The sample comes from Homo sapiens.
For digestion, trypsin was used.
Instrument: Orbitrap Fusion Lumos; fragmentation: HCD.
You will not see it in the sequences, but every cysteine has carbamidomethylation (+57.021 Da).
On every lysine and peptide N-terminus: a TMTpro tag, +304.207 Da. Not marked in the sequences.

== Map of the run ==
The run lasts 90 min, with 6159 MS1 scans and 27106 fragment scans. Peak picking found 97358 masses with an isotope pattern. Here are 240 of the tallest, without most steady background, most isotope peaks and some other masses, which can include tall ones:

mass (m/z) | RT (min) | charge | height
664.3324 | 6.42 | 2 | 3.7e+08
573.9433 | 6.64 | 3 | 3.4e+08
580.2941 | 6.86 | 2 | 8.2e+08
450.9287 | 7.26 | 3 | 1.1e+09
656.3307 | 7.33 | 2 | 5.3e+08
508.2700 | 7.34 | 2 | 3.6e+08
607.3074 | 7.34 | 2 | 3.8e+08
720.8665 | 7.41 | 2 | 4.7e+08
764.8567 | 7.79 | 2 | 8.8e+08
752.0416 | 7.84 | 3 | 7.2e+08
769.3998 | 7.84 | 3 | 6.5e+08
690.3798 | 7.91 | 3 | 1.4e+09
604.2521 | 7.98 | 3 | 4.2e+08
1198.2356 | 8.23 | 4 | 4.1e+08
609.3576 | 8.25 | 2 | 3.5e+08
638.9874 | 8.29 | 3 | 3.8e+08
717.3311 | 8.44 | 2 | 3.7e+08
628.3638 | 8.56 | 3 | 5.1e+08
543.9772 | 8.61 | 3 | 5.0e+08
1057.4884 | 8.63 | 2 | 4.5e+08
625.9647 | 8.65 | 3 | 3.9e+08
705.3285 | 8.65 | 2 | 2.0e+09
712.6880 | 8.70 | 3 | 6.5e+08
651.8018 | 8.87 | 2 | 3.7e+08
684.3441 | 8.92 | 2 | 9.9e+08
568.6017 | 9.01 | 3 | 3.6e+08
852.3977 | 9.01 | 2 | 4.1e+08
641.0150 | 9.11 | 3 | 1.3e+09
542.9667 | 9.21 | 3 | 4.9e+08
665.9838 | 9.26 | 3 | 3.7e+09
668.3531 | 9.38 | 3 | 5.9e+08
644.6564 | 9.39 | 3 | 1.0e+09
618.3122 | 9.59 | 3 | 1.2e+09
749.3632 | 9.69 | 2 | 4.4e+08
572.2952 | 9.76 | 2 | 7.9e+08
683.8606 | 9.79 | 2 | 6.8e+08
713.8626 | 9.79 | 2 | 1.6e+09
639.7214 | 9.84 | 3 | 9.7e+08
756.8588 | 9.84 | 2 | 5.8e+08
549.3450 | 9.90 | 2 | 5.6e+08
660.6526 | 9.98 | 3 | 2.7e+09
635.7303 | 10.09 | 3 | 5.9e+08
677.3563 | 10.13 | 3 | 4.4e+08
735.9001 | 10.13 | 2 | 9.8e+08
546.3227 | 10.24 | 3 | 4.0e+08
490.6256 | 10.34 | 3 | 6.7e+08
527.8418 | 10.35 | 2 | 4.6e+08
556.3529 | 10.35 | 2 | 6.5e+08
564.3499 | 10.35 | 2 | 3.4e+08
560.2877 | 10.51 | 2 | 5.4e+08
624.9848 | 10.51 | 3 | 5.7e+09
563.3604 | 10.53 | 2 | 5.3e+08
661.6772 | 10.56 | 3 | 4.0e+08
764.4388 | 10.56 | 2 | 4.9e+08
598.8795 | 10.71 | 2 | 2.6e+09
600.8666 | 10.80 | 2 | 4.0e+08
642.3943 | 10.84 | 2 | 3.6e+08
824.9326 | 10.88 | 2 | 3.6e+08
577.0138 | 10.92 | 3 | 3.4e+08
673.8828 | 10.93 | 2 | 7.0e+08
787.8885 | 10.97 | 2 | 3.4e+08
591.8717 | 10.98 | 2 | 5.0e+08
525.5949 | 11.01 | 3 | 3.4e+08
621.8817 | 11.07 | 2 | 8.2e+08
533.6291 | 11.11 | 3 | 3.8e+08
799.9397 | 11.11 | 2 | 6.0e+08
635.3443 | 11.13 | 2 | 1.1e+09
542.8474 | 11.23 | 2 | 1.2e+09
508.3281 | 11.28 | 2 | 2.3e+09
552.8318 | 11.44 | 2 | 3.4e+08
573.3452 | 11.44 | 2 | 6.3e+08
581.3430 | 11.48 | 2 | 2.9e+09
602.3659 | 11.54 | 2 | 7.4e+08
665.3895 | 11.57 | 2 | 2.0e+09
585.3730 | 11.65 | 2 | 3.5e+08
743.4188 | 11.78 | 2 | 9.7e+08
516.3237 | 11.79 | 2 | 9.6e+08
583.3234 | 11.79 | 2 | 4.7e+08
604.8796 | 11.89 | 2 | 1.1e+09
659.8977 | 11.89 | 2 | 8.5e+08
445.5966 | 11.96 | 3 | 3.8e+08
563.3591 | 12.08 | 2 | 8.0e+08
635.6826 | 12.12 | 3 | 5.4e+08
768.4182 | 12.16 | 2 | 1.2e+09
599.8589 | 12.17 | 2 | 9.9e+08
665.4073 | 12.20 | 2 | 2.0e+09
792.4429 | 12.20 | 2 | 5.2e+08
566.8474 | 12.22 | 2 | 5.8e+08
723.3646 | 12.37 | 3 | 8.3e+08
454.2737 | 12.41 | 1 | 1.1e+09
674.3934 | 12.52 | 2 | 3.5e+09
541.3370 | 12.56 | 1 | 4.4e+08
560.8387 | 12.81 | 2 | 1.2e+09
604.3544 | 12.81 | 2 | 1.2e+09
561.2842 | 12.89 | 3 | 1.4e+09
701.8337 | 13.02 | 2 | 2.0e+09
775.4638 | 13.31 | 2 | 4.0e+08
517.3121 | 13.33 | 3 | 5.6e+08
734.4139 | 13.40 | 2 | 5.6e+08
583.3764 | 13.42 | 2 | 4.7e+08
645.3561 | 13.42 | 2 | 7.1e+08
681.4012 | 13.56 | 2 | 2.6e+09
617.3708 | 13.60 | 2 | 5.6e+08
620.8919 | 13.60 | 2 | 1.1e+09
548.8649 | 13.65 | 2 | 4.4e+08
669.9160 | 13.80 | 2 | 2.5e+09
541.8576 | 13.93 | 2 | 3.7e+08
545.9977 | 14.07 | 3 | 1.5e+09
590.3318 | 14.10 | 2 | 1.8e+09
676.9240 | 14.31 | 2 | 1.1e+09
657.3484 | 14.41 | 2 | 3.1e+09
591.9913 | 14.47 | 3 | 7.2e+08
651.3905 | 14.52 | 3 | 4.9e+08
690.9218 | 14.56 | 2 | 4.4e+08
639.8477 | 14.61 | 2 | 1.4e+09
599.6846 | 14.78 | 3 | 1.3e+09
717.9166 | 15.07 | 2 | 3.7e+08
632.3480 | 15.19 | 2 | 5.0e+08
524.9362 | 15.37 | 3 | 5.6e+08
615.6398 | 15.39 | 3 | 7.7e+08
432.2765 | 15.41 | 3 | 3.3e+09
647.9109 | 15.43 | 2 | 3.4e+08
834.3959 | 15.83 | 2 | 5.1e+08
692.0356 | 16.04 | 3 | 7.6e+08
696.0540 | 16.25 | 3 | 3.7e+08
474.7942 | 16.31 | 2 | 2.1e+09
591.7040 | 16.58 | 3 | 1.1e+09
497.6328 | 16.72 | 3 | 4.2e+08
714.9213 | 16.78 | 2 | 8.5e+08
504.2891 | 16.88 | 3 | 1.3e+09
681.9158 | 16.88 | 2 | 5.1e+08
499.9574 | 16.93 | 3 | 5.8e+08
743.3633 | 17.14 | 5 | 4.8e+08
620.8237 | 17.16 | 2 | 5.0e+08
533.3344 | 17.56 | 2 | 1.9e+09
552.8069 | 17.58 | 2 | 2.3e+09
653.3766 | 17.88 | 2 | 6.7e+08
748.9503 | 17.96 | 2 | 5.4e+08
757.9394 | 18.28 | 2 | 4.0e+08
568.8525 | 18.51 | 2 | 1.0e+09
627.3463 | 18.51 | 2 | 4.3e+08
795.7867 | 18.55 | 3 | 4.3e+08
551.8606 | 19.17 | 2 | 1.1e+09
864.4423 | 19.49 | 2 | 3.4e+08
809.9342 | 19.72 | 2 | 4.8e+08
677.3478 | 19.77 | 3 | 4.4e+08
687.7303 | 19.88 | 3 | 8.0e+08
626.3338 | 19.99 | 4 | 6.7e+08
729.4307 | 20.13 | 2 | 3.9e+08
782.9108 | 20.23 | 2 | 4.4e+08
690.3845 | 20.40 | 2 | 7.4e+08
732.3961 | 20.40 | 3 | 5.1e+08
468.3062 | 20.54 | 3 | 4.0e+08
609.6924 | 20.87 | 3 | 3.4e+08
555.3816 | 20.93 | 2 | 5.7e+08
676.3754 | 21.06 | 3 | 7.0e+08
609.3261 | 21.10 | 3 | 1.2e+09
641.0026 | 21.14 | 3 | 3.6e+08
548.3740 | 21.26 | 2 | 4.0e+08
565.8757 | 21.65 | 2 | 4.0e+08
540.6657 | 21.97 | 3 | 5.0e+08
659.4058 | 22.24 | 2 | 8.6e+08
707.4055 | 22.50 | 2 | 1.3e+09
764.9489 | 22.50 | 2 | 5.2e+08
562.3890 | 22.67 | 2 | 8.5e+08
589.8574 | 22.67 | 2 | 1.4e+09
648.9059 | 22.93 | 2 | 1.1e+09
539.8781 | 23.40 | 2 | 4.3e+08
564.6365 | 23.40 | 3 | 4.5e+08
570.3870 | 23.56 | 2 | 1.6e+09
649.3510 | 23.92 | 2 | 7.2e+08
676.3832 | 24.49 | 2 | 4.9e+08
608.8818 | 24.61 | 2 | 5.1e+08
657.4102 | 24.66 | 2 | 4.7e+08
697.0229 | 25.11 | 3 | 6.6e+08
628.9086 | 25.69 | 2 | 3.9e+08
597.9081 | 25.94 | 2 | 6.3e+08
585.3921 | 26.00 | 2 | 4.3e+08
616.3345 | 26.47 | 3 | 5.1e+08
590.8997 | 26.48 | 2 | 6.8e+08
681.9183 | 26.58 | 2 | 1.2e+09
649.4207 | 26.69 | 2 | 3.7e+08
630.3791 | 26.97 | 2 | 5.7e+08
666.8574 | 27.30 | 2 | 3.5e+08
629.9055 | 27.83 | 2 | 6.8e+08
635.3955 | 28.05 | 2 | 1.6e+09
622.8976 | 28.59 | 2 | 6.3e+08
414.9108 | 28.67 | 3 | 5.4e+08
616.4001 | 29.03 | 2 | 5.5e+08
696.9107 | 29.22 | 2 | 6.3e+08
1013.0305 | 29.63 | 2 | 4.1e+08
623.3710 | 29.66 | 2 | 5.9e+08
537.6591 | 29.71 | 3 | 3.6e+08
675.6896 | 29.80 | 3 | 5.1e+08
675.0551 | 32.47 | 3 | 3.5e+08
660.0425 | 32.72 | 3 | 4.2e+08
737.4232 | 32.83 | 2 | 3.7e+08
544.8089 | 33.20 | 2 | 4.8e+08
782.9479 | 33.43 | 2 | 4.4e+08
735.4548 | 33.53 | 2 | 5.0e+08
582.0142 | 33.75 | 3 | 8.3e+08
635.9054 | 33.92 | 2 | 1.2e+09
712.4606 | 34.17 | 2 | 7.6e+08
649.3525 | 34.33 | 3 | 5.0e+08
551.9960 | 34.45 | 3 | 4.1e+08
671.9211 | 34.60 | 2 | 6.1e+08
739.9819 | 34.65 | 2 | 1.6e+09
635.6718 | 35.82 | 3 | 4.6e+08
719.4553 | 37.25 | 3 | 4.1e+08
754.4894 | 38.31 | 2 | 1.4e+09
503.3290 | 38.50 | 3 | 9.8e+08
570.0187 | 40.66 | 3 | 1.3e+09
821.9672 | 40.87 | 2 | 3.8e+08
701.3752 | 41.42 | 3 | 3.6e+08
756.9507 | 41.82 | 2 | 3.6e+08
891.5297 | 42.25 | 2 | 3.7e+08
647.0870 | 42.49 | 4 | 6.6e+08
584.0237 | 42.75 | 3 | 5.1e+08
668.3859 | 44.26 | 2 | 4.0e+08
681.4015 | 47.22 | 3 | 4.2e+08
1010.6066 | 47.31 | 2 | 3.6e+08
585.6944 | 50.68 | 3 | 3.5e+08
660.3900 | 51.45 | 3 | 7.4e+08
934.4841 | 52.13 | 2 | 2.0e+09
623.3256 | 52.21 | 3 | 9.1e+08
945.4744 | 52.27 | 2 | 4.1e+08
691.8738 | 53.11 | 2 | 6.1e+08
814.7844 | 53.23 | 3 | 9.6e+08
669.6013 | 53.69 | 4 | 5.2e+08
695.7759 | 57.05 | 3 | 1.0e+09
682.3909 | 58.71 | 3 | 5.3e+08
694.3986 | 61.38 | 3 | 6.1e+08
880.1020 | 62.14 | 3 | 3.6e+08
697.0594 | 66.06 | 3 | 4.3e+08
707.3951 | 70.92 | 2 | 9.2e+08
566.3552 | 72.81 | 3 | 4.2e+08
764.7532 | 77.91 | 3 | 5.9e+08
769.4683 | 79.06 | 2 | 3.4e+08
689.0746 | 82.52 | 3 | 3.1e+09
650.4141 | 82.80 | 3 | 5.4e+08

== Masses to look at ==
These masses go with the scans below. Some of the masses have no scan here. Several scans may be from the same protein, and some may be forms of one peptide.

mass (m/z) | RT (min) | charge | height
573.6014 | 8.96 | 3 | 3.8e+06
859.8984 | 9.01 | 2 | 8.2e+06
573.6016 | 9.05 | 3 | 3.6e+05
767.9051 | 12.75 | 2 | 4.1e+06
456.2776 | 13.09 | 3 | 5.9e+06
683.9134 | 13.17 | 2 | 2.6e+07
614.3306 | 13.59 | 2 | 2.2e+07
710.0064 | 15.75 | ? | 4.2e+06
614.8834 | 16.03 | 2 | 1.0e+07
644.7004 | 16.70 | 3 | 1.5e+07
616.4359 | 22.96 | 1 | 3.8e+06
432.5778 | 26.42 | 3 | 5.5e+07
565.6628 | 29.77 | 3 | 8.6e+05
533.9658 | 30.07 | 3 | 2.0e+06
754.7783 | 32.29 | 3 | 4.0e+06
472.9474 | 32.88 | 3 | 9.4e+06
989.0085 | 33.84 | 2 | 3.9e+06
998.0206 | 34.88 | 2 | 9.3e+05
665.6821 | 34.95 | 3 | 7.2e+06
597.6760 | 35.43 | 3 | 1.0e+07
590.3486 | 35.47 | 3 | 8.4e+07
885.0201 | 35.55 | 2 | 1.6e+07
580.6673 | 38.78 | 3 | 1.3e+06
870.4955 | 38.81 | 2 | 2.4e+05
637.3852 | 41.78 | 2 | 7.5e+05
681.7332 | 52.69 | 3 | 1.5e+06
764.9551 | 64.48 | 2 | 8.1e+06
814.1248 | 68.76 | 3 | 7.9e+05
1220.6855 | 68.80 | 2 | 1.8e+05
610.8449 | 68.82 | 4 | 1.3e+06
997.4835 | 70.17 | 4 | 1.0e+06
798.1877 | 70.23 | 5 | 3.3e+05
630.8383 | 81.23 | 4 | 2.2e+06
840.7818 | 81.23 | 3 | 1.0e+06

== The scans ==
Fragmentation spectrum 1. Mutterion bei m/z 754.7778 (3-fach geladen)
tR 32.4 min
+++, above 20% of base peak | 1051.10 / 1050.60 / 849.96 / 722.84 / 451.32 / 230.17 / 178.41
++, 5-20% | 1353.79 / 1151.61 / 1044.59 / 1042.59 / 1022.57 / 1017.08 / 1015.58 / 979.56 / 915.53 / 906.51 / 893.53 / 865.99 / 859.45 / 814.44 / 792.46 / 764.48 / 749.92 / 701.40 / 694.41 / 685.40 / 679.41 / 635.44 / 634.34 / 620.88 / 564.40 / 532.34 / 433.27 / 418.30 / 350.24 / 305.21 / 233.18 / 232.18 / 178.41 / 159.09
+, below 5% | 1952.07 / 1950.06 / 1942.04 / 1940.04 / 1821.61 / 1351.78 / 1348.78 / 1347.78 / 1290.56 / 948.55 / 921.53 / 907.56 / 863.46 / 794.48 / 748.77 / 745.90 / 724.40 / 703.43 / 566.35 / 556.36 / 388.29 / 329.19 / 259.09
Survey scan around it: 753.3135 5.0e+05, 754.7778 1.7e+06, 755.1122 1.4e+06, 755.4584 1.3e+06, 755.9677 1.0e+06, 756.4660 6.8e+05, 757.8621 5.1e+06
Best hit: QVFKEEEEAIK
Match confidence: confident
Also possible: none found
From: E3 ubiquitin-protein ligase MYCBP2 (MYCBP2, O75592)
What each peak is:
- 305.21: cleaved tag
- 433.27: b1
- 451.32: y1
- 532.34: b2
- 556.36: b4 2+
- 564.40: y2
- 620.88: b5 2+
- 635.44: y3
- 679.41: b3
- 685.40: b6 2+
- 748.77: p-H2O 3+
- 749.92: b7 2+
- 764.48: y4
- 792.46: y8 2+
- 814.44: b8 2+
- 849.96: b9 2+
- 865.99: y9 2+
- 893.53: y5
- 906.51: b10 2+
- 915.53: y10 2+
- 1022.57: y6
- 1151.61: y7
- 1351.78: b6-H2O

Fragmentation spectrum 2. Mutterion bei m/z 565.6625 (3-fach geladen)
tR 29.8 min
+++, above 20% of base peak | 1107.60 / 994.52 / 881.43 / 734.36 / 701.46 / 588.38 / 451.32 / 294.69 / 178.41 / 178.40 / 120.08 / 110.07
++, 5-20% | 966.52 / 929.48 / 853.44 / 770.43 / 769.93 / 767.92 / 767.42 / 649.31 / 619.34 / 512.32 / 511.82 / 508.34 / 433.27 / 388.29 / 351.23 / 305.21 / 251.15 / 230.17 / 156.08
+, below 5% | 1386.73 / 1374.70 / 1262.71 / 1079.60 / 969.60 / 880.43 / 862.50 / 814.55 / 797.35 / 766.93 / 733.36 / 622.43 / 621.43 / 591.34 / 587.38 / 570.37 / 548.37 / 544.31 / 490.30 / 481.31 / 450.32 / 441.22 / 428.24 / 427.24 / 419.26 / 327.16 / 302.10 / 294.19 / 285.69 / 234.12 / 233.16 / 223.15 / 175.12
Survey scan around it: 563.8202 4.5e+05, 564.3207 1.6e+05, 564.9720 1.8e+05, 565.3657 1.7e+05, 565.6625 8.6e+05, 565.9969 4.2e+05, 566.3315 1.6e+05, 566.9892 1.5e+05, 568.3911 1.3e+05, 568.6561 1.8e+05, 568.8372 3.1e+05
Best hit: QGEDFLLHK
Match confidence: confident
Also possible: none found
From: Zinc finger and SCAN domain-containing protein 5A (ZSCAN5A, Q9BUG6) (or a close relative)
What each peak is:
- 110.07: imm. H
- 120.08: imm. F
- 223.15: internal LH-CO
- 251.15: internal LH
- 294.69: y2 2+
- 302.10: internal GED
- 305.21: cleaved tag
- 351.23: y3 2+
- 433.27: b1
- 451.32: y1
- 481.31: y5 2+
- 490.30: b2
- 570.37: y2-H2O
- 588.38: y2
- 591.34: a3
- 619.34: b3
- 701.46: y3
- 734.36: b4
- 814.55: y4
- 853.44: a5
- 881.43: b5
- 966.52: a6
- 994.52: b6
- 1079.60: a7
- 1107.60: b7
- 1262.71: y8

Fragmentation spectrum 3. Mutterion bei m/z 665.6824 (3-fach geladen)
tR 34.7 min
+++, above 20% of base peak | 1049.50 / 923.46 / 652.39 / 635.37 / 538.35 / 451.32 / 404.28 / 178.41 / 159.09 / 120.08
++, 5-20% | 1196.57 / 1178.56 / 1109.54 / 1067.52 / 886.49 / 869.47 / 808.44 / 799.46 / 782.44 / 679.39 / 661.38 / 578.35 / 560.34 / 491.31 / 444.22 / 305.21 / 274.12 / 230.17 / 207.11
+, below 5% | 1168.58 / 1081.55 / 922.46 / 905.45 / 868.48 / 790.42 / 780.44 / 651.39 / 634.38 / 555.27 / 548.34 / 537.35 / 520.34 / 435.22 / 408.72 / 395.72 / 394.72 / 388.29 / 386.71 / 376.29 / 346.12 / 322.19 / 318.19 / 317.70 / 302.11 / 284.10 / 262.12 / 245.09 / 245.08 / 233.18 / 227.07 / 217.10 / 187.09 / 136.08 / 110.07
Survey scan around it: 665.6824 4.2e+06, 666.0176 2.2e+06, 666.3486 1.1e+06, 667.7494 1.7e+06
Best hit: VSSTEDWSFNSK
Match confidence: confident
Also possible: none found
From: Beta-mannosidase (MANBA, O00462)
What each peak is:
- 120.08: imm. F
- 159.09: imm. W
- 227.07: internal ED-H2O
- 245.08: internal ED
- 262.12: internal FN
- 274.12: internal WS
- 302.11: internal DW
- 305.21: cleaved tag
- 317.70: y3-H2O 2+
- 318.19: y3-NH3 2+
- 346.12: internal TED
- 376.29: a1
- 404.28: b1
- 451.32: y1
- 491.31: b2
- 520.34: y2-H2O
- 538.35: y2
- 560.34: b3-H2O
- 578.35: b3
- 634.38: y3-H2O
- 635.37: y3-NH3
- 651.39: a4
- 652.39: y3
- 661.38: b4-H2O
- 679.39: b4
- 780.44: a5
- 782.44: y4-NH3
- 790.42: b5-H2O
- 799.46: y4
- 808.44: b5
- 868.48: y5-H2O
- 869.47: y5-NH3
- 886.49: y5
- 905.45: b6-H2O
- 923.46: b6
- 1081.55: a7
- 1109.54: b7
- 1168.58: a8
- 1178.56: b8-H2O
- 1196.57: b8

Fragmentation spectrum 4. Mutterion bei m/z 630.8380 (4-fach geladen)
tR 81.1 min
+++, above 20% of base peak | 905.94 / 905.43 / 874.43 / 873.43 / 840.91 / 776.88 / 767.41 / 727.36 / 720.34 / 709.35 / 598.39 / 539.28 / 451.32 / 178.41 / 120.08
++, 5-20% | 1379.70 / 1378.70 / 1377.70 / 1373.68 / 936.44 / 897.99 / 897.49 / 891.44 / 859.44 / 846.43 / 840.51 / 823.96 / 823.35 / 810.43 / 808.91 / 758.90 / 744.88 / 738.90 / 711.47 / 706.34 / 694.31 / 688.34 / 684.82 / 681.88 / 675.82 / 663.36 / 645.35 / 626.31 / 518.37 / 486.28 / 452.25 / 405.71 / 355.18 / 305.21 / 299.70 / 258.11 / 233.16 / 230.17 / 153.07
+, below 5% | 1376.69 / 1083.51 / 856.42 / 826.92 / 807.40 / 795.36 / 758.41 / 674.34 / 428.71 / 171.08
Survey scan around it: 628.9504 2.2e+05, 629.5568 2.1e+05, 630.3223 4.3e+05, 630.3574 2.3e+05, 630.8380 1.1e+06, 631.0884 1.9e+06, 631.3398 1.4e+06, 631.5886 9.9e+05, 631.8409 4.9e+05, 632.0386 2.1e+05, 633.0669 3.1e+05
Best hit: M(+15.99)SSTFIGNSTAIQELFK, carrying a sodium ion in place of a proton (+21.982 Da) at an undetermined site
Match confidence: probable
Also possible: none found
From: Tubulin beta-3 chain (TUBB3, Q13509)
What each peak is:
- 120.08: imm. F
- 299.70: y2 2+
- 305.21: cleaved tag
- 451.32: y1
- 452.25: b1
- 539.28: b2
- 598.39: y2
- 626.31: b3
- 663.36: b4-CH4SO
- 681.88: y9 2+
- 709.35: b4-H2O
- 711.47: y3
- 727.36: b4
- 738.90: y10 2+
- 758.41: y11-H2O 2+
- 758.90: y11-NH3 2+
- 767.41: y11 2+
- 810.43: b5-CH4SO
- 823.96: y12 2+
- 846.43: a5
- 856.42: b5-H2O
- 874.43: b5
- 897.49: y13 2+
- 897.99: y13 2+ isotope

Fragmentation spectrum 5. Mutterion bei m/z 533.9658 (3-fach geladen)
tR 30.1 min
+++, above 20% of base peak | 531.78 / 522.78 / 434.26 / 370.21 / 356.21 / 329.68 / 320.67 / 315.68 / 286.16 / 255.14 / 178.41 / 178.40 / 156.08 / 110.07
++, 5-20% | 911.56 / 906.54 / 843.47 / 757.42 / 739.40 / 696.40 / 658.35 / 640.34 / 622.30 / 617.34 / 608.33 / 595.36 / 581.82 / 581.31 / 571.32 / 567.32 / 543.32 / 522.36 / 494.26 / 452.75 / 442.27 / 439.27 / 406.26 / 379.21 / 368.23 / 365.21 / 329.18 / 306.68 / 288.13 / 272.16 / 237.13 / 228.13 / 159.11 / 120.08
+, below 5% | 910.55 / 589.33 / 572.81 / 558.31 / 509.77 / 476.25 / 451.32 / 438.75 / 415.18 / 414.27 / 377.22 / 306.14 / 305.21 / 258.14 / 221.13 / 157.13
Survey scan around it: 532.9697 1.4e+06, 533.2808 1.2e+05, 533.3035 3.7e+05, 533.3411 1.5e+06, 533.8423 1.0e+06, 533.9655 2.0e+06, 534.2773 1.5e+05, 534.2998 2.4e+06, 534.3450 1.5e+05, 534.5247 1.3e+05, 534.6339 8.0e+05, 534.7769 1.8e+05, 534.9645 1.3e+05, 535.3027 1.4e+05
Best hit: EHSVFTGVAIVH
Match confidence: confident
Also possible: none found
From: Probable bifunctional dTTP/UTP pyrophosphatase/methyltransferase protein (ASMTL, O95671)
What each peak is:
- 110.07: imm. H
- 120.08: imm. F
- 156.08: y1
- 228.13: internal GVA
- 237.13: y2-H2O
- 255.14: y2
- 258.14: internal TGV
- 286.16: b2 2+
- 288.13: internal FTG-H2O
- 305.21: cleaved tag
- 306.14: internal FTG
- 320.67: b3-H2O 2+
- 329.18: internal TGVA
- 329.68: b3 2+
- 368.23: y3
- 370.21: b4-H2O 2+
- 379.21: b4 2+
- 406.26: a1
- 434.26: b1
- 439.27: y4
- 452.75: b5 2+
- 494.26: b6-H2O 2+
- 522.78: b7-H2O 2+
- 531.78: b7 2+
- 543.32: a2
- 571.32: b2
- 581.31: b8 2+
- 581.82: b8 2+ isotope
- 595.36: y6
- 640.34: b3-H2O
- 658.35: b3
- 696.40: y7
- 739.40: b4-H2O
- 757.42: b4
- 843.47: y8

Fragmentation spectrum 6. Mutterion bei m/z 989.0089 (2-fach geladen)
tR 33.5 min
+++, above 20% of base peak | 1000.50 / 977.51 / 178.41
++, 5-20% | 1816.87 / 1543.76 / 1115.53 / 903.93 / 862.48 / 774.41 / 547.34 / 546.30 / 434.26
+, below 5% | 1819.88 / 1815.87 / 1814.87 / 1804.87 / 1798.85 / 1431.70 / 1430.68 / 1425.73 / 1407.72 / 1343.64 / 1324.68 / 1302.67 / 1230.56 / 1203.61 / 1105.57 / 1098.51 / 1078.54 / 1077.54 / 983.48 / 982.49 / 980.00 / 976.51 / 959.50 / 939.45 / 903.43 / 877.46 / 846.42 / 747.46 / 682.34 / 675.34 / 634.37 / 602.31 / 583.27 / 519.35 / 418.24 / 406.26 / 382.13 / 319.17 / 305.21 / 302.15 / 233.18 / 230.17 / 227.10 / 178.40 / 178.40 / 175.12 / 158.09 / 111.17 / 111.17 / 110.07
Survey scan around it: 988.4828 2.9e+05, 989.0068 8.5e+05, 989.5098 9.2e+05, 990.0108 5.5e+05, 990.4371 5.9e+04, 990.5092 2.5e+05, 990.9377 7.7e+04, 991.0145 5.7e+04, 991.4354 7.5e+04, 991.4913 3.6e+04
Best hit: ELSLDDPEVEQVSGR
Match confidence: confident
Also possible: none found
From: Alanyl-tRNA editing protein Aarsd1 (AARSD1, Q9BTE6)
What each peak is:
- 158.09: y1-NH3
- 175.12: y1
- 227.10: internal PE
- 302.15: y3-NH3
- 305.21: cleaved tag
- 319.17: y3
- 406.26: a1
- 418.24: y4
- 434.26: b1
- 519.35: a2
- 546.30: y5
- 547.34: b2
- 583.27: internal PEVEQ
- 634.37: b3
- 675.34: y6
- 682.34: internal PEVEQV
- 747.46: b4
- 774.41: y7
- 862.48: b5
- 959.50: b6-H2O
- 977.51: b6
- 980.00: p-H2O 2+
- 982.49: y9-H2O
- 983.48: y9-NH3
- 1000.50: y9
- 1098.51: y10-NH3
- 1115.53: y10
- 1203.61: b8
- 1230.56: y11
- 1302.67: b9
- 1343.64: y12
- 1430.68: y13
- 1431.70: b10
- 1543.76: y14

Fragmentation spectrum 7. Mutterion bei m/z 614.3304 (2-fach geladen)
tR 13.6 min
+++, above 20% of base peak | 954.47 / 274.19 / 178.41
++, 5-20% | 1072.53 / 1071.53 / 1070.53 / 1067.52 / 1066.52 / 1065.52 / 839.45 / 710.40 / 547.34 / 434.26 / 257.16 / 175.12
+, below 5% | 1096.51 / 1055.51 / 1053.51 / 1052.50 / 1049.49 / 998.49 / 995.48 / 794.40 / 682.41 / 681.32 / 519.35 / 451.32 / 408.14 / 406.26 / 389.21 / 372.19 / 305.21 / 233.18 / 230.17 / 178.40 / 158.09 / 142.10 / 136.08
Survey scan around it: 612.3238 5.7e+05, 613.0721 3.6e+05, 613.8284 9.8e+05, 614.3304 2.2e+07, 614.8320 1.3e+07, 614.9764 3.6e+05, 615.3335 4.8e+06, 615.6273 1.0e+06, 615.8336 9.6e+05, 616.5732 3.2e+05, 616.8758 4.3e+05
Best hit: ELYEDVR
Match confidence: confident
Also possible: none found
From: E3 ubiquitin-protein ligase MYCBP2 (MYCBP2, O75592)
What each peak is:
- 136.08: imm. Y
- 158.09: y1-NH3
- 175.12: y1
- 257.16: y2-NH3
- 274.19: y2
- 305.21: cleaved tag
- 372.19: y3-NH3
- 389.21: y3
- 406.26: a1
- 408.14: internal YED
- 434.26: b1
- 519.35: a2
- 547.34: b2
- 681.32: y5
- 682.41: a3
- 710.40: b3
- 794.40: y6
- 839.45: b4
- 954.47: b5

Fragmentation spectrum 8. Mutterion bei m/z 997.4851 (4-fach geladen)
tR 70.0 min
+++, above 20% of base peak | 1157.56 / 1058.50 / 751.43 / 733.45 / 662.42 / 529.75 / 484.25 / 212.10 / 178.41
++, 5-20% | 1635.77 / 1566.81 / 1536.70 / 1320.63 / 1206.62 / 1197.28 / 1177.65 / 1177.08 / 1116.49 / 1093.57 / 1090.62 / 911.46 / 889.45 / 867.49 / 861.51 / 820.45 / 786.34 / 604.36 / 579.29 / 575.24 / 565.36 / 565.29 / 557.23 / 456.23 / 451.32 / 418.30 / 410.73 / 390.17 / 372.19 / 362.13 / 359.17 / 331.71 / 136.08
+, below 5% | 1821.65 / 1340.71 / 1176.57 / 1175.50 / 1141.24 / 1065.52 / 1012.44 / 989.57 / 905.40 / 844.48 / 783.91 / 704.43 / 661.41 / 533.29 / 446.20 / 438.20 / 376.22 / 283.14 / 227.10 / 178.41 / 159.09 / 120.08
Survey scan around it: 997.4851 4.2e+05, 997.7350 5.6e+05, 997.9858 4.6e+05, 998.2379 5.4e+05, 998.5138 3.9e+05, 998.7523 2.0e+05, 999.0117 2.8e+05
Best hit: IGEFCM(+15.99)VYSEVPNFSEPNPEYSTQQAPNK
Match confidence: confident
Also possible: none found
From: SOSS complex subunit B1 (NABP2, Q9BQ15)
What each peak is:
- 120.08: imm. F
- 136.08: imm. Y
- 212.10: internal PN
- 227.10: internal EP
- 283.14: internal APN
- 331.71: y3 2+
- 359.17: internal PNF
- 390.17: internal PEY
- 418.30: b1
- 438.20: internal EPNP
- 446.20: internal PNFS
- 451.32: y1
- 565.36: y2
- 575.24: internal PNFSE
- 604.36: b3
- 662.42: y3
- 733.45: y4
- 751.43: b4
- 783.91: y11 2+
- 844.48: y5-NH3
- 861.51: y5
- 889.45: y13 2+
- 911.46: b5
- 989.57: y6
- 1058.50: b6
- 1090.62: y7
- 1093.57: b7-CH4SO
- 1157.56: b7
- 1176.57: y18 2+
- 1177.08: y18 2+ isotope
- 1177.65: y8
- 1320.63: b8
- 1340.71: y9
- 1536.70: b10
- 1566.81: y11
- 1635.77: b11

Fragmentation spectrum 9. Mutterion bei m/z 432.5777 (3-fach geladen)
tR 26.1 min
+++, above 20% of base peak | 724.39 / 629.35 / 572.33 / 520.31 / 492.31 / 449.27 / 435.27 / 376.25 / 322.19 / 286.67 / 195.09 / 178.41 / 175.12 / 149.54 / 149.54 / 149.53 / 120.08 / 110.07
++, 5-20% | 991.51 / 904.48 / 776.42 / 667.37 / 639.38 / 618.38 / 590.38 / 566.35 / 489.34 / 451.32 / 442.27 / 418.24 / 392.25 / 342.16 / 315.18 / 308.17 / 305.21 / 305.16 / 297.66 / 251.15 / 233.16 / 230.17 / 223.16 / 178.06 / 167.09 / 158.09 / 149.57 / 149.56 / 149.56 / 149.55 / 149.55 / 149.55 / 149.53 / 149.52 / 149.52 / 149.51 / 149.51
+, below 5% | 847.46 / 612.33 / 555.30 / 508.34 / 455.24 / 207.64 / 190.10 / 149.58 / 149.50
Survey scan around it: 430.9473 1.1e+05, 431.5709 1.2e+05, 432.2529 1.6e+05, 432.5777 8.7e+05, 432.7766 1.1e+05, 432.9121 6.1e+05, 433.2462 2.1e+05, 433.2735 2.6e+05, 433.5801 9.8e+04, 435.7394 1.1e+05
Best hit: SGAFGHLFR
Match confidence: confident
Also possible: none found
From: Tubulin beta-3 chain (TUBB3, Q13509)
What each peak is:
- 110.07: imm. H
- 120.08: imm. F
- 158.09: y1-NH3
- 167.09: internal GH-CO
- 175.12: y1
- 195.09: internal GH
- 223.16: internal HL-CO
- 251.15: internal HL
- 286.67: y4 2+
- 305.16: y2-NH3
- 305.21: cleaved tag
- 308.17: internal GHL
- 315.18: y5 2+
- 322.19: y2
- 342.16: internal FGH
- 392.25: b1
- 418.24: y3-NH3
- 435.27: y3
- 449.27: b2
- 455.24: internal FGHL
- 492.31: a3
- 520.31: b3
- 555.30: y4-NH3
- 572.33: y4
- 612.33: y5-NH3
- 629.35: y5
- 639.38: a4
- 667.37: b4
- 724.39: b5
- 776.42: y6
- 847.46: y7
- 904.48: y8

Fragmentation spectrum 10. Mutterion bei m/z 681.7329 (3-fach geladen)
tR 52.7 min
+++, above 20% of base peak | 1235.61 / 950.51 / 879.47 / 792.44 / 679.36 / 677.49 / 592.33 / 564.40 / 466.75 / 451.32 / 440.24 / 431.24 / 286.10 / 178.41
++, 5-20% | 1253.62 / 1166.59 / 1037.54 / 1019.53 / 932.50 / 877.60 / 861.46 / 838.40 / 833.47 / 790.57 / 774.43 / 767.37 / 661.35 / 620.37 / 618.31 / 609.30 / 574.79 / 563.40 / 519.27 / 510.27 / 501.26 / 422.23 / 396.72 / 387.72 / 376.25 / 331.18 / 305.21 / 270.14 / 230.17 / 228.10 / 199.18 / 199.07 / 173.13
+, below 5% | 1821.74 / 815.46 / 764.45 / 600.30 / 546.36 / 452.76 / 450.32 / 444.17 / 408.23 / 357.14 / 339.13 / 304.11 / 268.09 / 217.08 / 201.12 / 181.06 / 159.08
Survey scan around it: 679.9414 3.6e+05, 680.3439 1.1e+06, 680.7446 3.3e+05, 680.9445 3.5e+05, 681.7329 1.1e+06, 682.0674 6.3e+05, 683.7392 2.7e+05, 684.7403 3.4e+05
Best hit: GTESLSASESLILK
Match confidence: confident
Also possible: none found
From: E3 ubiquitin-protein ligase MYCBP2 (MYCBP2, O75592)
What each peak is:
- 159.08: internal SA
- 173.13: internal SL-CO
- 199.07: internal ES-H2O
- 201.12: internal SL
- 217.08: internal ES
- 286.10: internal SES-H2O
- 304.11: internal SES
- 305.21: cleaved tag
- 451.32: y1
- 564.40: y2
- 592.33: b3
- 661.35: b4-H2O
- 677.49: y3
- 679.36: b4
- 764.45: a5
- 774.43: b5-H2O
- 790.57: y4
- 792.44: b5
- 861.46: b6-H2O
- 877.60: y5
- 879.47: b6
- 932.50: b7-H2O
- 950.51: b7
- 1019.53: b8-H2O
- 1037.54: b8
- 1166.59: b9
- 1235.61: b10-H2O
- 1253.62: b10

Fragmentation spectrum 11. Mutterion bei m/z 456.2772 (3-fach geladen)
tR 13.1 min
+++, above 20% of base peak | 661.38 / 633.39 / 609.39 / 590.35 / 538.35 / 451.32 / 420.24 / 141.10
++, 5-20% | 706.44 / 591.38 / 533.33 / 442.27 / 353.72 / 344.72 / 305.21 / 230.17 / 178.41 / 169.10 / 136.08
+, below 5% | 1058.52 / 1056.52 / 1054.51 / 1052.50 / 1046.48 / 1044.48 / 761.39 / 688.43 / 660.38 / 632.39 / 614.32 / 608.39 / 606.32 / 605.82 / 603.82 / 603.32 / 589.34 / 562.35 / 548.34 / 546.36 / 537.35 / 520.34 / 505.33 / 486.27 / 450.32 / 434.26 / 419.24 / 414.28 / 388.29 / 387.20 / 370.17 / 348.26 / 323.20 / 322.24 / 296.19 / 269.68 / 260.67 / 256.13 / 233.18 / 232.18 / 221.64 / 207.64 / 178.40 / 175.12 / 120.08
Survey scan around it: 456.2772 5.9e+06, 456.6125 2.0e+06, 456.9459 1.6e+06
Best hit: DLGAPASK
Match confidence: confident
Also possible: none found
From: Chromobox protein homolog 2 (CBX2, Q14781)
What each peak is:
- 141.10: internal AP-CO
- 169.10: internal AP
- 256.13: internal PAS
- 260.67: y2-H2O 2+
- 269.68: y2 2+
- 296.19: y3-H2O 2+
- 305.21: cleaved tag
- 344.72: y4-H2O 2+
- 353.72: y4 2+
- 420.24: b1
- 451.32: y1
- 505.33: a2
- 520.34: y2-H2O
- 533.33: b2
- 538.35: y2
- 562.35: a3
- 590.35: b3
- 591.38: y3-H2O
- 609.39: y3
- 633.39: a4
- 661.38: b4
- 688.43: y4-H2O
- 706.44: y4

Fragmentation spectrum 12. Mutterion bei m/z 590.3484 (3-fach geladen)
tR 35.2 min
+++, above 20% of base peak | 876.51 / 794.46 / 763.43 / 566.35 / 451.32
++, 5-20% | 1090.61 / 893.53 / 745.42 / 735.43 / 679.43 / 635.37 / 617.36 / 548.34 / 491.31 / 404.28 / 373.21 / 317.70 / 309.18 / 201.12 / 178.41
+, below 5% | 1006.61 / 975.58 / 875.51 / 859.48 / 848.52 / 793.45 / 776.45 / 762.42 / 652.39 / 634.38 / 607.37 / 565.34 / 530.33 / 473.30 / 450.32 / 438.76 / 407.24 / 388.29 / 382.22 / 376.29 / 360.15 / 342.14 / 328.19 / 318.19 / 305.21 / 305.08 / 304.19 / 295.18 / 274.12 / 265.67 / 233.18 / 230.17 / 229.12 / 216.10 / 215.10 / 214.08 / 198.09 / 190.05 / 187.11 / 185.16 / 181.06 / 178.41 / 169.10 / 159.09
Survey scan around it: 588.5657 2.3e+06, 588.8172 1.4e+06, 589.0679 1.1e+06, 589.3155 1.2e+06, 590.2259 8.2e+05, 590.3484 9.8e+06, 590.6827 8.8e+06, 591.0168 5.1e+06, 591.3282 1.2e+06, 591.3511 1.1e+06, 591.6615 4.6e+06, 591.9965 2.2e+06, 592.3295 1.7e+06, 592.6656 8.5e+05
Best hit: VSGSQIVDIDK
Match confidence: confident
Also possible: none found
From: Gamma-aminobutyric acid receptor-associated protein-like 2 (GABARAPL2, P60520)
What each peak is:
- 187.11: internal VD-CO
- 198.09: internal SQ-H2O
- 201.12: internal DI-CO
- 215.10: internal VD
- 216.10: internal SQ
- 229.12: internal DI
- 305.21: cleaved tag
- 328.19: internal IVD
- 360.15: internal SGSQ
- 376.29: a1
- 404.28: b1
- 451.32: y1
- 473.30: b2-H2O
- 491.31: b2
- 530.33: b3-H2O
- 548.34: b3
- 566.35: y2
- 607.37: a4
- 617.36: b4-H2O
- 635.37: b4
- 679.43: y3
- 735.43: a5
- 745.42: b5-H2O
- 763.43: b5
- 776.45: y4-H2O
- 794.46: y4
- 848.52: a6
- 859.48: b6-NH3
- 875.51: y5-H2O
- 876.51: b6
- 893.53: y5
- 975.58: b7
- 1006.61: y6
- 1090.61: b8

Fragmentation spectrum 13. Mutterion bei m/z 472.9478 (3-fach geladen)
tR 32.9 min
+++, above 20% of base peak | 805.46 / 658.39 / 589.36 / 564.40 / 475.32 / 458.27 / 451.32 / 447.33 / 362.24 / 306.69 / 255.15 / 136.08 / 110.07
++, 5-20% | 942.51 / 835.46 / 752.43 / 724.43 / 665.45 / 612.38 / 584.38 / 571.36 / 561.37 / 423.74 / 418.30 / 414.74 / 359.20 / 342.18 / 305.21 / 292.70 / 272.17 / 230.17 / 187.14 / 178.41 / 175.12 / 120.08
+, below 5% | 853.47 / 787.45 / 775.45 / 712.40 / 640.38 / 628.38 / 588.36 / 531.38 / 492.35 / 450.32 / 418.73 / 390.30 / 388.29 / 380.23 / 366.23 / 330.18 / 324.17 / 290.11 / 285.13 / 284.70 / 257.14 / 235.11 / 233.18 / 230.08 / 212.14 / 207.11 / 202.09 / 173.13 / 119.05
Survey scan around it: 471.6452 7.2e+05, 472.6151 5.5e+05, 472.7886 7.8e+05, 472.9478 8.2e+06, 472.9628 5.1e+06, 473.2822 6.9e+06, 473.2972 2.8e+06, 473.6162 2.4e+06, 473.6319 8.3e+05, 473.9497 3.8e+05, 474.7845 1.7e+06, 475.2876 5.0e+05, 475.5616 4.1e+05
Best hit: GIHFSIVSPR
Match confidence: confident
Also possible: none found
From: Isoform 4 of Mediator of RNA polymerase II transcription subunit 25 (MED25, Q71SY5-4) (or a close relative)
What each peak is:
- 110.07: imm. H
- 120.08: imm. F
- 175.12: y1
- 207.11: internal FS-CO
- 235.11: internal FS
- 255.15: y2-NH3
- 257.14: internal HF-CO
- 272.17: y2
- 285.13: internal HF
- 305.21: cleaved tag
- 306.69: b3 2+
- 342.18: y3-NH3
- 359.20: y3
- 362.24: b1
- 380.23: b4 2+
- 414.74: b5-H2O 2+
- 423.74: b5 2+
- 447.33: a2
- 458.27: y4
- 475.32: b2
- 571.36: y5
- 584.38: a3
- 612.38: b3
- 640.38: y6-H2O
- 658.39: y6
- 787.45: y7-H2O
- 805.46: y7
- 942.51: y8

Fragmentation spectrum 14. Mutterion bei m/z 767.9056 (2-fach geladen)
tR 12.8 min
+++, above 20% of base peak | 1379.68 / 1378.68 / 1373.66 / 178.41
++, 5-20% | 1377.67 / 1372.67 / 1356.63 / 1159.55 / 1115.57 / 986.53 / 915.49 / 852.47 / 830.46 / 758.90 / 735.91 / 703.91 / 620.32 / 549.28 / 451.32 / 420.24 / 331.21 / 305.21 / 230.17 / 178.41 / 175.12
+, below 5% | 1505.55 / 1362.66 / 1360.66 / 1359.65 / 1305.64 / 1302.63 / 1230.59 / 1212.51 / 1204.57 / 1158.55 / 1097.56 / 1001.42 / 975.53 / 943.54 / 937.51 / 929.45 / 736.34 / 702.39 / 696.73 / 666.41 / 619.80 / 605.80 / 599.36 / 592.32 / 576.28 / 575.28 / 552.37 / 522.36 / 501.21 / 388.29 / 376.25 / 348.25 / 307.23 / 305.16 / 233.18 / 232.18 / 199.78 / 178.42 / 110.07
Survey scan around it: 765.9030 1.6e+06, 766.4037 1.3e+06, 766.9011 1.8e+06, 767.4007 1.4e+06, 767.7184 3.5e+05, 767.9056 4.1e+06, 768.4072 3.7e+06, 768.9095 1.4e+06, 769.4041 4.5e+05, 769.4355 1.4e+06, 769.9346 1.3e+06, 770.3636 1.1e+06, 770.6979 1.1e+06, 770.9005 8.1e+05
Best hit: DEAPIISNSER
Match confidence: confident
Also possible: none found
From: E3 ubiquitin-protein ligase MARCHF7 (MARCHF7, Q9H992)
What each peak is:
- 175.12: y1
- 305.21: cleaved tag
- 420.24: b1
- 549.28: b2
- 592.32: a3
- 620.32: b3
- 758.90: p-H2O 2+
- 830.46: b5
- 915.49: y8
- 943.54: b6
- 986.53: y9
- 1097.56: y10-H2O
- 1115.57: y10

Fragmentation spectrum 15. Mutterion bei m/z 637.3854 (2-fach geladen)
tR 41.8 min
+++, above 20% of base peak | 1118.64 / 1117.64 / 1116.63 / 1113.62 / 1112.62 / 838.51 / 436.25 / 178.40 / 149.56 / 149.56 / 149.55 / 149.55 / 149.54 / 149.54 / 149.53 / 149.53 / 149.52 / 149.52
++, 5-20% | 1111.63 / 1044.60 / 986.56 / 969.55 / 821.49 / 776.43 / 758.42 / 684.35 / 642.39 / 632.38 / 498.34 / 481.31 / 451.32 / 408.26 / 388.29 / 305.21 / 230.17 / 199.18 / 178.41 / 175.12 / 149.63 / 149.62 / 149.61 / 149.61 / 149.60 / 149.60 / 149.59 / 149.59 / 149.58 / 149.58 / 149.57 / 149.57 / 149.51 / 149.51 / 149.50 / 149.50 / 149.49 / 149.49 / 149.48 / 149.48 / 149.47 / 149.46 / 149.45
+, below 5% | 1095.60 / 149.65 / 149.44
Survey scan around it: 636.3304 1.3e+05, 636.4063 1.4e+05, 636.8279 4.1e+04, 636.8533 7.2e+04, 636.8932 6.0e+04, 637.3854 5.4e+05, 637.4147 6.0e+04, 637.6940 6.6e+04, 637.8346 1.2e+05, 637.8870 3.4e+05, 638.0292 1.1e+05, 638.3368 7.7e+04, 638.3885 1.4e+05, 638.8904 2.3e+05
Best hit: MPVGSPLLR
Match confidence: confident
Also possible: none found
From: Large ribosomal subunit protein mL66 (MRPS18A, Q9NVS2)
What each peak is:
- 175.12: y1
- 305.21: cleaved tag
- 408.26: a1
- 436.25: b1
- 481.31: y4-NH3
- 498.34: y4
- 632.38: b3
- 642.39: y6
- 758.42: b5-H2O
- 776.43: b5
- 821.49: y8-NH3
- 838.51: y8
- 986.56: b7

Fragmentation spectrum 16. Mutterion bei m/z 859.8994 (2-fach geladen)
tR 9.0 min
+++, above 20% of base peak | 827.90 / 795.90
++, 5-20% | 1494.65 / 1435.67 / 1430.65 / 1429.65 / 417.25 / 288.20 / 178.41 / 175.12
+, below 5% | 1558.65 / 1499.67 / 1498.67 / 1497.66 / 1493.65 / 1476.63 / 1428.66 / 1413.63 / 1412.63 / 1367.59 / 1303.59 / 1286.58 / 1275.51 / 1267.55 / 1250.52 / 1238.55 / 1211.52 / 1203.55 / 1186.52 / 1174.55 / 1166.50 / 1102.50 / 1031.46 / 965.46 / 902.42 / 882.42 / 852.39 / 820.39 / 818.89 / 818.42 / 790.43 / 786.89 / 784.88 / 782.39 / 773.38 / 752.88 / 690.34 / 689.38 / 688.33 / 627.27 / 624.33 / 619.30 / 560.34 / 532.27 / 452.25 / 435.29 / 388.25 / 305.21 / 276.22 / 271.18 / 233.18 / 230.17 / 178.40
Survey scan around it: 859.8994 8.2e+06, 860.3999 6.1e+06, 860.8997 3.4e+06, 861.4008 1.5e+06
Best hit: M(+15.99)TAEEM(+15.99)ASDELR
Match confidence: probable
Also possible: none found
From: Transcription elongation factor A protein 3 (TCEA3, O75764)
What each peak is:
- 175.12: y1
- 271.18: y2-NH3
- 288.20: y2
- 305.21: cleaved tag
- 417.25: y3
- 452.25: b1
- 532.27: y4
- 560.34: b3-CH4SO
- 619.30: y5
- 624.33: b3
- 689.38: b4-CH4SO
- 690.34: y6
- 773.38: y7-CH4SO
- 818.42: b5-CH4SO
- 827.90: p-CH4SO 2+
- 882.42: b5
- 902.42: y8-CH4SO
- 965.46: b6-CH4SO
- 1031.46: y9-CH4SO
- 1102.50: y10-CH4SO
- 1166.50: y10
- 1203.55: y11-CH4SO
- 1238.55: b9-CH4SO
- 1250.52: y11-NH3
- 1267.55: y11
- 1367.59: b10-CH4SO

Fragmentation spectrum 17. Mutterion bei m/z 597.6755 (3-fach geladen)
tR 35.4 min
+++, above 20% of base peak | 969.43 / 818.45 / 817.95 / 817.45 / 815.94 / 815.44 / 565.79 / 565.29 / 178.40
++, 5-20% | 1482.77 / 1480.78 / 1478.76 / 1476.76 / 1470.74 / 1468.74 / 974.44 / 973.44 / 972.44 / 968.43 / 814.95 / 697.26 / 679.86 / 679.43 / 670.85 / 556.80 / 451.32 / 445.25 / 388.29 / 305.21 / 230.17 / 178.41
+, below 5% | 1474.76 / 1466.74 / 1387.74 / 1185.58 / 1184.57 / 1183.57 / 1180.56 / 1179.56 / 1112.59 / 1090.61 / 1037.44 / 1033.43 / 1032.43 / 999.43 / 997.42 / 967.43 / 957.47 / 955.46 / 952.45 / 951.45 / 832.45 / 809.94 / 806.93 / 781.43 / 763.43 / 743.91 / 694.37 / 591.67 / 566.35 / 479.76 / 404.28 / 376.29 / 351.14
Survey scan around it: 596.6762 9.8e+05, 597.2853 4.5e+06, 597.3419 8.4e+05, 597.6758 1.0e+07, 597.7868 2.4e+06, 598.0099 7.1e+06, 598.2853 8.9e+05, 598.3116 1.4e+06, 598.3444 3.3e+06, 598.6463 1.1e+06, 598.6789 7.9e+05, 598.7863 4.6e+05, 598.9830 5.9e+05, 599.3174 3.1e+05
Best hit: VSGSQIVDIDK plus a sodium ion in place of a proton (+21.982 Da), site not determined
Match confidence: possible
Also possible: none found
From: Gamma-aminobutyric acid receptor-associated protein-like 2 (GABARAPL2, P60520), if the peptide is right
What each peak is:
- 305.21: cleaved tag
- 376.29: a1
- 404.28: b1
- 451.32: y1
- 566.35: y2
- 591.67: p-H2O 3+
- 679.43: y3
- 694.37: y10 2+
- 763.43: b5
- 1112.59: b8
- 1387.74: y10

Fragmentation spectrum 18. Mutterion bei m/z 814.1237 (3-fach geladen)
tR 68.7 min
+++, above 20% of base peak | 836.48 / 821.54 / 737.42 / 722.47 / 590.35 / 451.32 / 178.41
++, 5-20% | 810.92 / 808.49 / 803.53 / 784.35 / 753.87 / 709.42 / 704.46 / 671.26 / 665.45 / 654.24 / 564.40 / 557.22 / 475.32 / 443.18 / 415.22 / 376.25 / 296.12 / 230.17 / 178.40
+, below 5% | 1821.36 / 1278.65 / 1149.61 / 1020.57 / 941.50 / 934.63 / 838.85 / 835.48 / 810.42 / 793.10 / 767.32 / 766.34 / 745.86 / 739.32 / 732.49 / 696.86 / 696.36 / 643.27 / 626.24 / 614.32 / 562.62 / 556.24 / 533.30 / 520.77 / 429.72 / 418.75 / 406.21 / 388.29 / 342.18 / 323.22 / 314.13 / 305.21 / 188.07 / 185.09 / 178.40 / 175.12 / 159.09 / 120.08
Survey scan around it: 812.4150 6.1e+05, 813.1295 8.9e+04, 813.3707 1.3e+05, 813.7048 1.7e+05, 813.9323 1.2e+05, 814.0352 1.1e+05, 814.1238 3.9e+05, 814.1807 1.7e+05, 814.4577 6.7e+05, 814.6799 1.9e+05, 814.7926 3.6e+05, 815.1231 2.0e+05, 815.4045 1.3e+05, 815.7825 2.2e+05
Best hit: AVDFVPSEENNLVGTLK
Match confidence: confident
Also possible: none found
From: Pre-rRNA-processing protein TSR1 homolog (TSR1, Q2NL82)
What each peak is:
- 120.08: imm. F
- 185.09: internal PS
- 296.12: internal PSE-H2O
- 305.21: cleaved tag
- 314.13: internal PSE
- 342.18: internal NNL
- 376.25: b1
- 443.18: internal PSEE
- 451.32: y1
- 475.32: b2
- 557.22: internal PSEEN
- 564.40: y2
- 590.35: b3
- 665.45: y3
- 671.26: internal PSEENN
- 704.46: y4-H2O
- 709.42: a4
- 722.47: y4
- 737.42: b4
- 803.53: y5-H2O
- 808.49: a5
- 821.54: y5
- 836.48: b5
- 934.63: y6
- 1020.57: b7
- 1149.61: b8
- 1278.65: b9

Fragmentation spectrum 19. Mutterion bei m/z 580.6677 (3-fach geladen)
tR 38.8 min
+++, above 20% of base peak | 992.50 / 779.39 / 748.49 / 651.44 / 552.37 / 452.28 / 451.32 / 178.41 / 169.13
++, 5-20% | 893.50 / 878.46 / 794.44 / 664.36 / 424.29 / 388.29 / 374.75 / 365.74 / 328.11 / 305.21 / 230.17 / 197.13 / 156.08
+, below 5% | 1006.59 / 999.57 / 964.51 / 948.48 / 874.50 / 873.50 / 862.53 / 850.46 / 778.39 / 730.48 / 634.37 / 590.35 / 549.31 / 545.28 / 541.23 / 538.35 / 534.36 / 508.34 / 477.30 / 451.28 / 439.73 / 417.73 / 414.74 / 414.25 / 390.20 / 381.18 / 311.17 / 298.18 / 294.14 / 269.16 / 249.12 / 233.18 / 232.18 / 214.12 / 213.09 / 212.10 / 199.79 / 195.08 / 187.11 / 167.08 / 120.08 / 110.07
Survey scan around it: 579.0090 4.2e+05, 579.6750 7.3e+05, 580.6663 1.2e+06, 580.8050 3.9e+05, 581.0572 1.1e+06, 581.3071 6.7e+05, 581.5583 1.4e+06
Best hit: FPDDVNPVTK
Match confidence: confident
Also possible: none found
From: Succinate dehydrogenase assembly factor 4, mitochondrial (SDHAF4, Q5VUM1)
What each peak is:
- 120.08: imm. F
- 169.13: internal PV-CO
- 197.13: internal PV
- 212.10: internal NP
- 213.09: internal PD
- 214.12: internal VN
- 298.18: internal PVT
- 305.21: cleaved tag
- 311.17: internal VNP
- 328.11: internal PDD
- 365.74: y4-H2O 2+
- 374.75: y4 2+
- 424.29: a1
- 451.32: y1
- 452.28: b1
- 534.36: y2-H2O
- 541.23: internal PDDVN
- 552.37: y2
- 651.44: y3
- 664.36: b3
- 730.48: y4-H2O
- 748.49: y4
- 779.39: b4
- 850.46: a5
- 862.53: y5
- 878.46: b5
- 964.51: a6
- 992.50: b6

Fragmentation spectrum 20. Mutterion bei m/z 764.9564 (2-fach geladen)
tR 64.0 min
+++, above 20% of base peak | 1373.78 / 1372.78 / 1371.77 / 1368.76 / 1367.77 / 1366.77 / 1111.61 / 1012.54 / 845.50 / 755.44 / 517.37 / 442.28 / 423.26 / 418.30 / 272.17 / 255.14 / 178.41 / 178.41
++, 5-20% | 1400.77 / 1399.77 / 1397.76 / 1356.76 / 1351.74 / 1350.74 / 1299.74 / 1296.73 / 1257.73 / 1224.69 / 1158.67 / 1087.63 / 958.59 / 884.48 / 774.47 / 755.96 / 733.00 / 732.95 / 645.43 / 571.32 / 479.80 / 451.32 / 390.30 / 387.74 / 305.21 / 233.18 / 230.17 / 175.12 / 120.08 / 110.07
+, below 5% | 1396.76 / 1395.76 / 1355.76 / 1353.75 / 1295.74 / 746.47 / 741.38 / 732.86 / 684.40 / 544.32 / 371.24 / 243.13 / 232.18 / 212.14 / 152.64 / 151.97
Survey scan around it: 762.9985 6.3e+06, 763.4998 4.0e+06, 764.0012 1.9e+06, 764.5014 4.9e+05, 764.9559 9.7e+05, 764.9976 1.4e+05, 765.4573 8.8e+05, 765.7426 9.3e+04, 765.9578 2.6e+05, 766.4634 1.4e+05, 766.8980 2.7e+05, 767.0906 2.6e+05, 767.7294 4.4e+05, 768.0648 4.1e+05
Best hit: LVQEALEAVPR
Match confidence: confident
Also possible: none found
From: Periodic tryptophan protein 2 homolog (PWP2, Q15269)
What each peak is:
- 175.12: y1
- 255.14: y2-NH3
- 272.17: y2
- 305.21: cleaved tag
- 371.24: y3
- 390.30: a1
- 418.30: b1
- 442.28: y4
- 517.37: b2
- 571.32: y5
- 645.43: b3
- 684.40: y6
- 746.47: a4
- 755.44: y7
- 755.96: p-H2O 2+
- 774.47: b4
- 845.50: b5
- 884.48: y8
- 958.59: b6
- 1012.54: y9
- 1087.63: b7
- 1111.61: y10
- 1158.67: b8
- 1257.73: b9

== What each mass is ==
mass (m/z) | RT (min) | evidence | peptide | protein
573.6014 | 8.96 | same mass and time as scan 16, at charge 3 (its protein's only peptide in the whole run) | M(+15.99)TAEEM(+15.99)ASDELR | TCEA3 (rests on one peptide)
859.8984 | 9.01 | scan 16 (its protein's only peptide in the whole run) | M(+15.99)TAEEM(+15.99)ASDELR | TCEA3 (rests on one peptide)
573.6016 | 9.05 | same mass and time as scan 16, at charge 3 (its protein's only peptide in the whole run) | M(+15.99)TAEEM(+15.99)ASDELR | TCEA3 (rests on one peptide)
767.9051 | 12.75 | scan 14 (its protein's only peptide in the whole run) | DEAPIISNSER | MARCHF7 (rests on one peptide)
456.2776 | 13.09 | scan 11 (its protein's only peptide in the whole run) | DLGAPASK | CBX2 (rests on one peptide)
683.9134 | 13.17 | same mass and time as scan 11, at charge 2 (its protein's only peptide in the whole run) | DLGAPASK | CBX2 (rests on one peptide)
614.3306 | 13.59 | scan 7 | ELYEDVR | MYCBP2
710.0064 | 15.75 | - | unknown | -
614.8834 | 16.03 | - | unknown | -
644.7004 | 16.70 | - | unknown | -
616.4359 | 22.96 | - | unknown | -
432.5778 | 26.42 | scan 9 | SGAFGHLFR | TUBB3
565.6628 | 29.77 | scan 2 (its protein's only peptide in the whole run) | QGEDFLLHK | ZSCAN5A (or a close relative) (rests on one peptide)
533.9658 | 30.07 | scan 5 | EHSVFTGVAIVH | ASMTL
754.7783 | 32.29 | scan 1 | QVFKEEEEAIK | MYCBP2
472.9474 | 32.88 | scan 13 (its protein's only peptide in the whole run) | GIHFSIVSPR | MED25 (or a close relative) (rests on one peptide)
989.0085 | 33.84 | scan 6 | ELSLDDPEVEQVSGR | AARSD1
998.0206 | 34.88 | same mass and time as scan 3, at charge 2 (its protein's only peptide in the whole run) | VSSTEDWSFNSK | MANBA (rests on one peptide)
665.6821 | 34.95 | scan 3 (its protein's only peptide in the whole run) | VSSTEDWSFNSK | MANBA (rests on one peptide)
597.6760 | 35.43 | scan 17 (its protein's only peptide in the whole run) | VSGSQIVDIDK with a sodium ion in place of a proton (+21.982 Da) (unlocalised) (only a guess) | GABARAPL2, if the peptide is right (rests on one peptide)
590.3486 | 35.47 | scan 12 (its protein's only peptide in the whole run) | VSGSQIVDIDK | GABARAPL2 (rests on one peptide)
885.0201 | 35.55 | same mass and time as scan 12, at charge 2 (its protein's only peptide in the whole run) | VSGSQIVDIDK | GABARAPL2 (rests on one peptide)
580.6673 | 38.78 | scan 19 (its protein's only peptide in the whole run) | FPDDVNPVTK | SDHAF4 (rests on one peptide)
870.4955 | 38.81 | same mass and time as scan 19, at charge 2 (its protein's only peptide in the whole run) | FPDDVNPVTK | SDHAF4 (rests on one peptide)
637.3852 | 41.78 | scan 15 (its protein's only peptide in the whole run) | MPVGSPLLR | MRPS18A (rests on one peptide)
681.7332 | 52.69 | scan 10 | GTESLSASESLILK | MYCBP2
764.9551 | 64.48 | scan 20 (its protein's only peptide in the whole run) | LVQEALEAVPR | PWP2 (rests on one peptide)
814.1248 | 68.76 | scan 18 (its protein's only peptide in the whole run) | AVDFVPSEENNLVGTLK | TSR1 (rests on one peptide)
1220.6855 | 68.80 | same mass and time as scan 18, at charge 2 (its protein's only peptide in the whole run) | AVDFVPSEENNLVGTLK | TSR1 (rests on one peptide)
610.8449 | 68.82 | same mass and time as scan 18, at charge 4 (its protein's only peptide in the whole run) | AVDFVPSEENNLVGTLK | TSR1 (rests on one peptide)
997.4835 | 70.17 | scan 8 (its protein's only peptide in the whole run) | IGEFCM(+15.99)VYSEVPNFSEPNPEYSTQQAPNK | NABP2 (rests on one peptide)
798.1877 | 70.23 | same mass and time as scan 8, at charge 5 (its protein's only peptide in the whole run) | IGEFCM(+15.99)VYSEVPNFSEPNPEYSTQQAPNK | NABP2 (rests on one peptide)
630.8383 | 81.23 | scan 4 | M(+15.99)SSTFIGNSTAIQELFK plus a sodium ion in place of a proton (+21.982 Da), site not determined | TUBB3
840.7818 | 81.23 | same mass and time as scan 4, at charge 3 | M(+15.99)SSTFIGNSTAIQELFK plus a sodium ion in place of a proton (+21.982 Da), site not determined | TUBB3

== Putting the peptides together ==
- Scans 1, 7 and 10: 3 peptides of E3 ubiquitin-protein ligase MYCBP2 (MYCBP2, O75592). These scans cover residues 2760-2773, 4301-4311 and 4496-4502 of its 4678 residues.
- Scans 4 and 9: 2 peptides of Tubulin beta-3 chain (TUBB3, Q13509). These scans cover residues 78-86 and 363-379 of its 450 residues.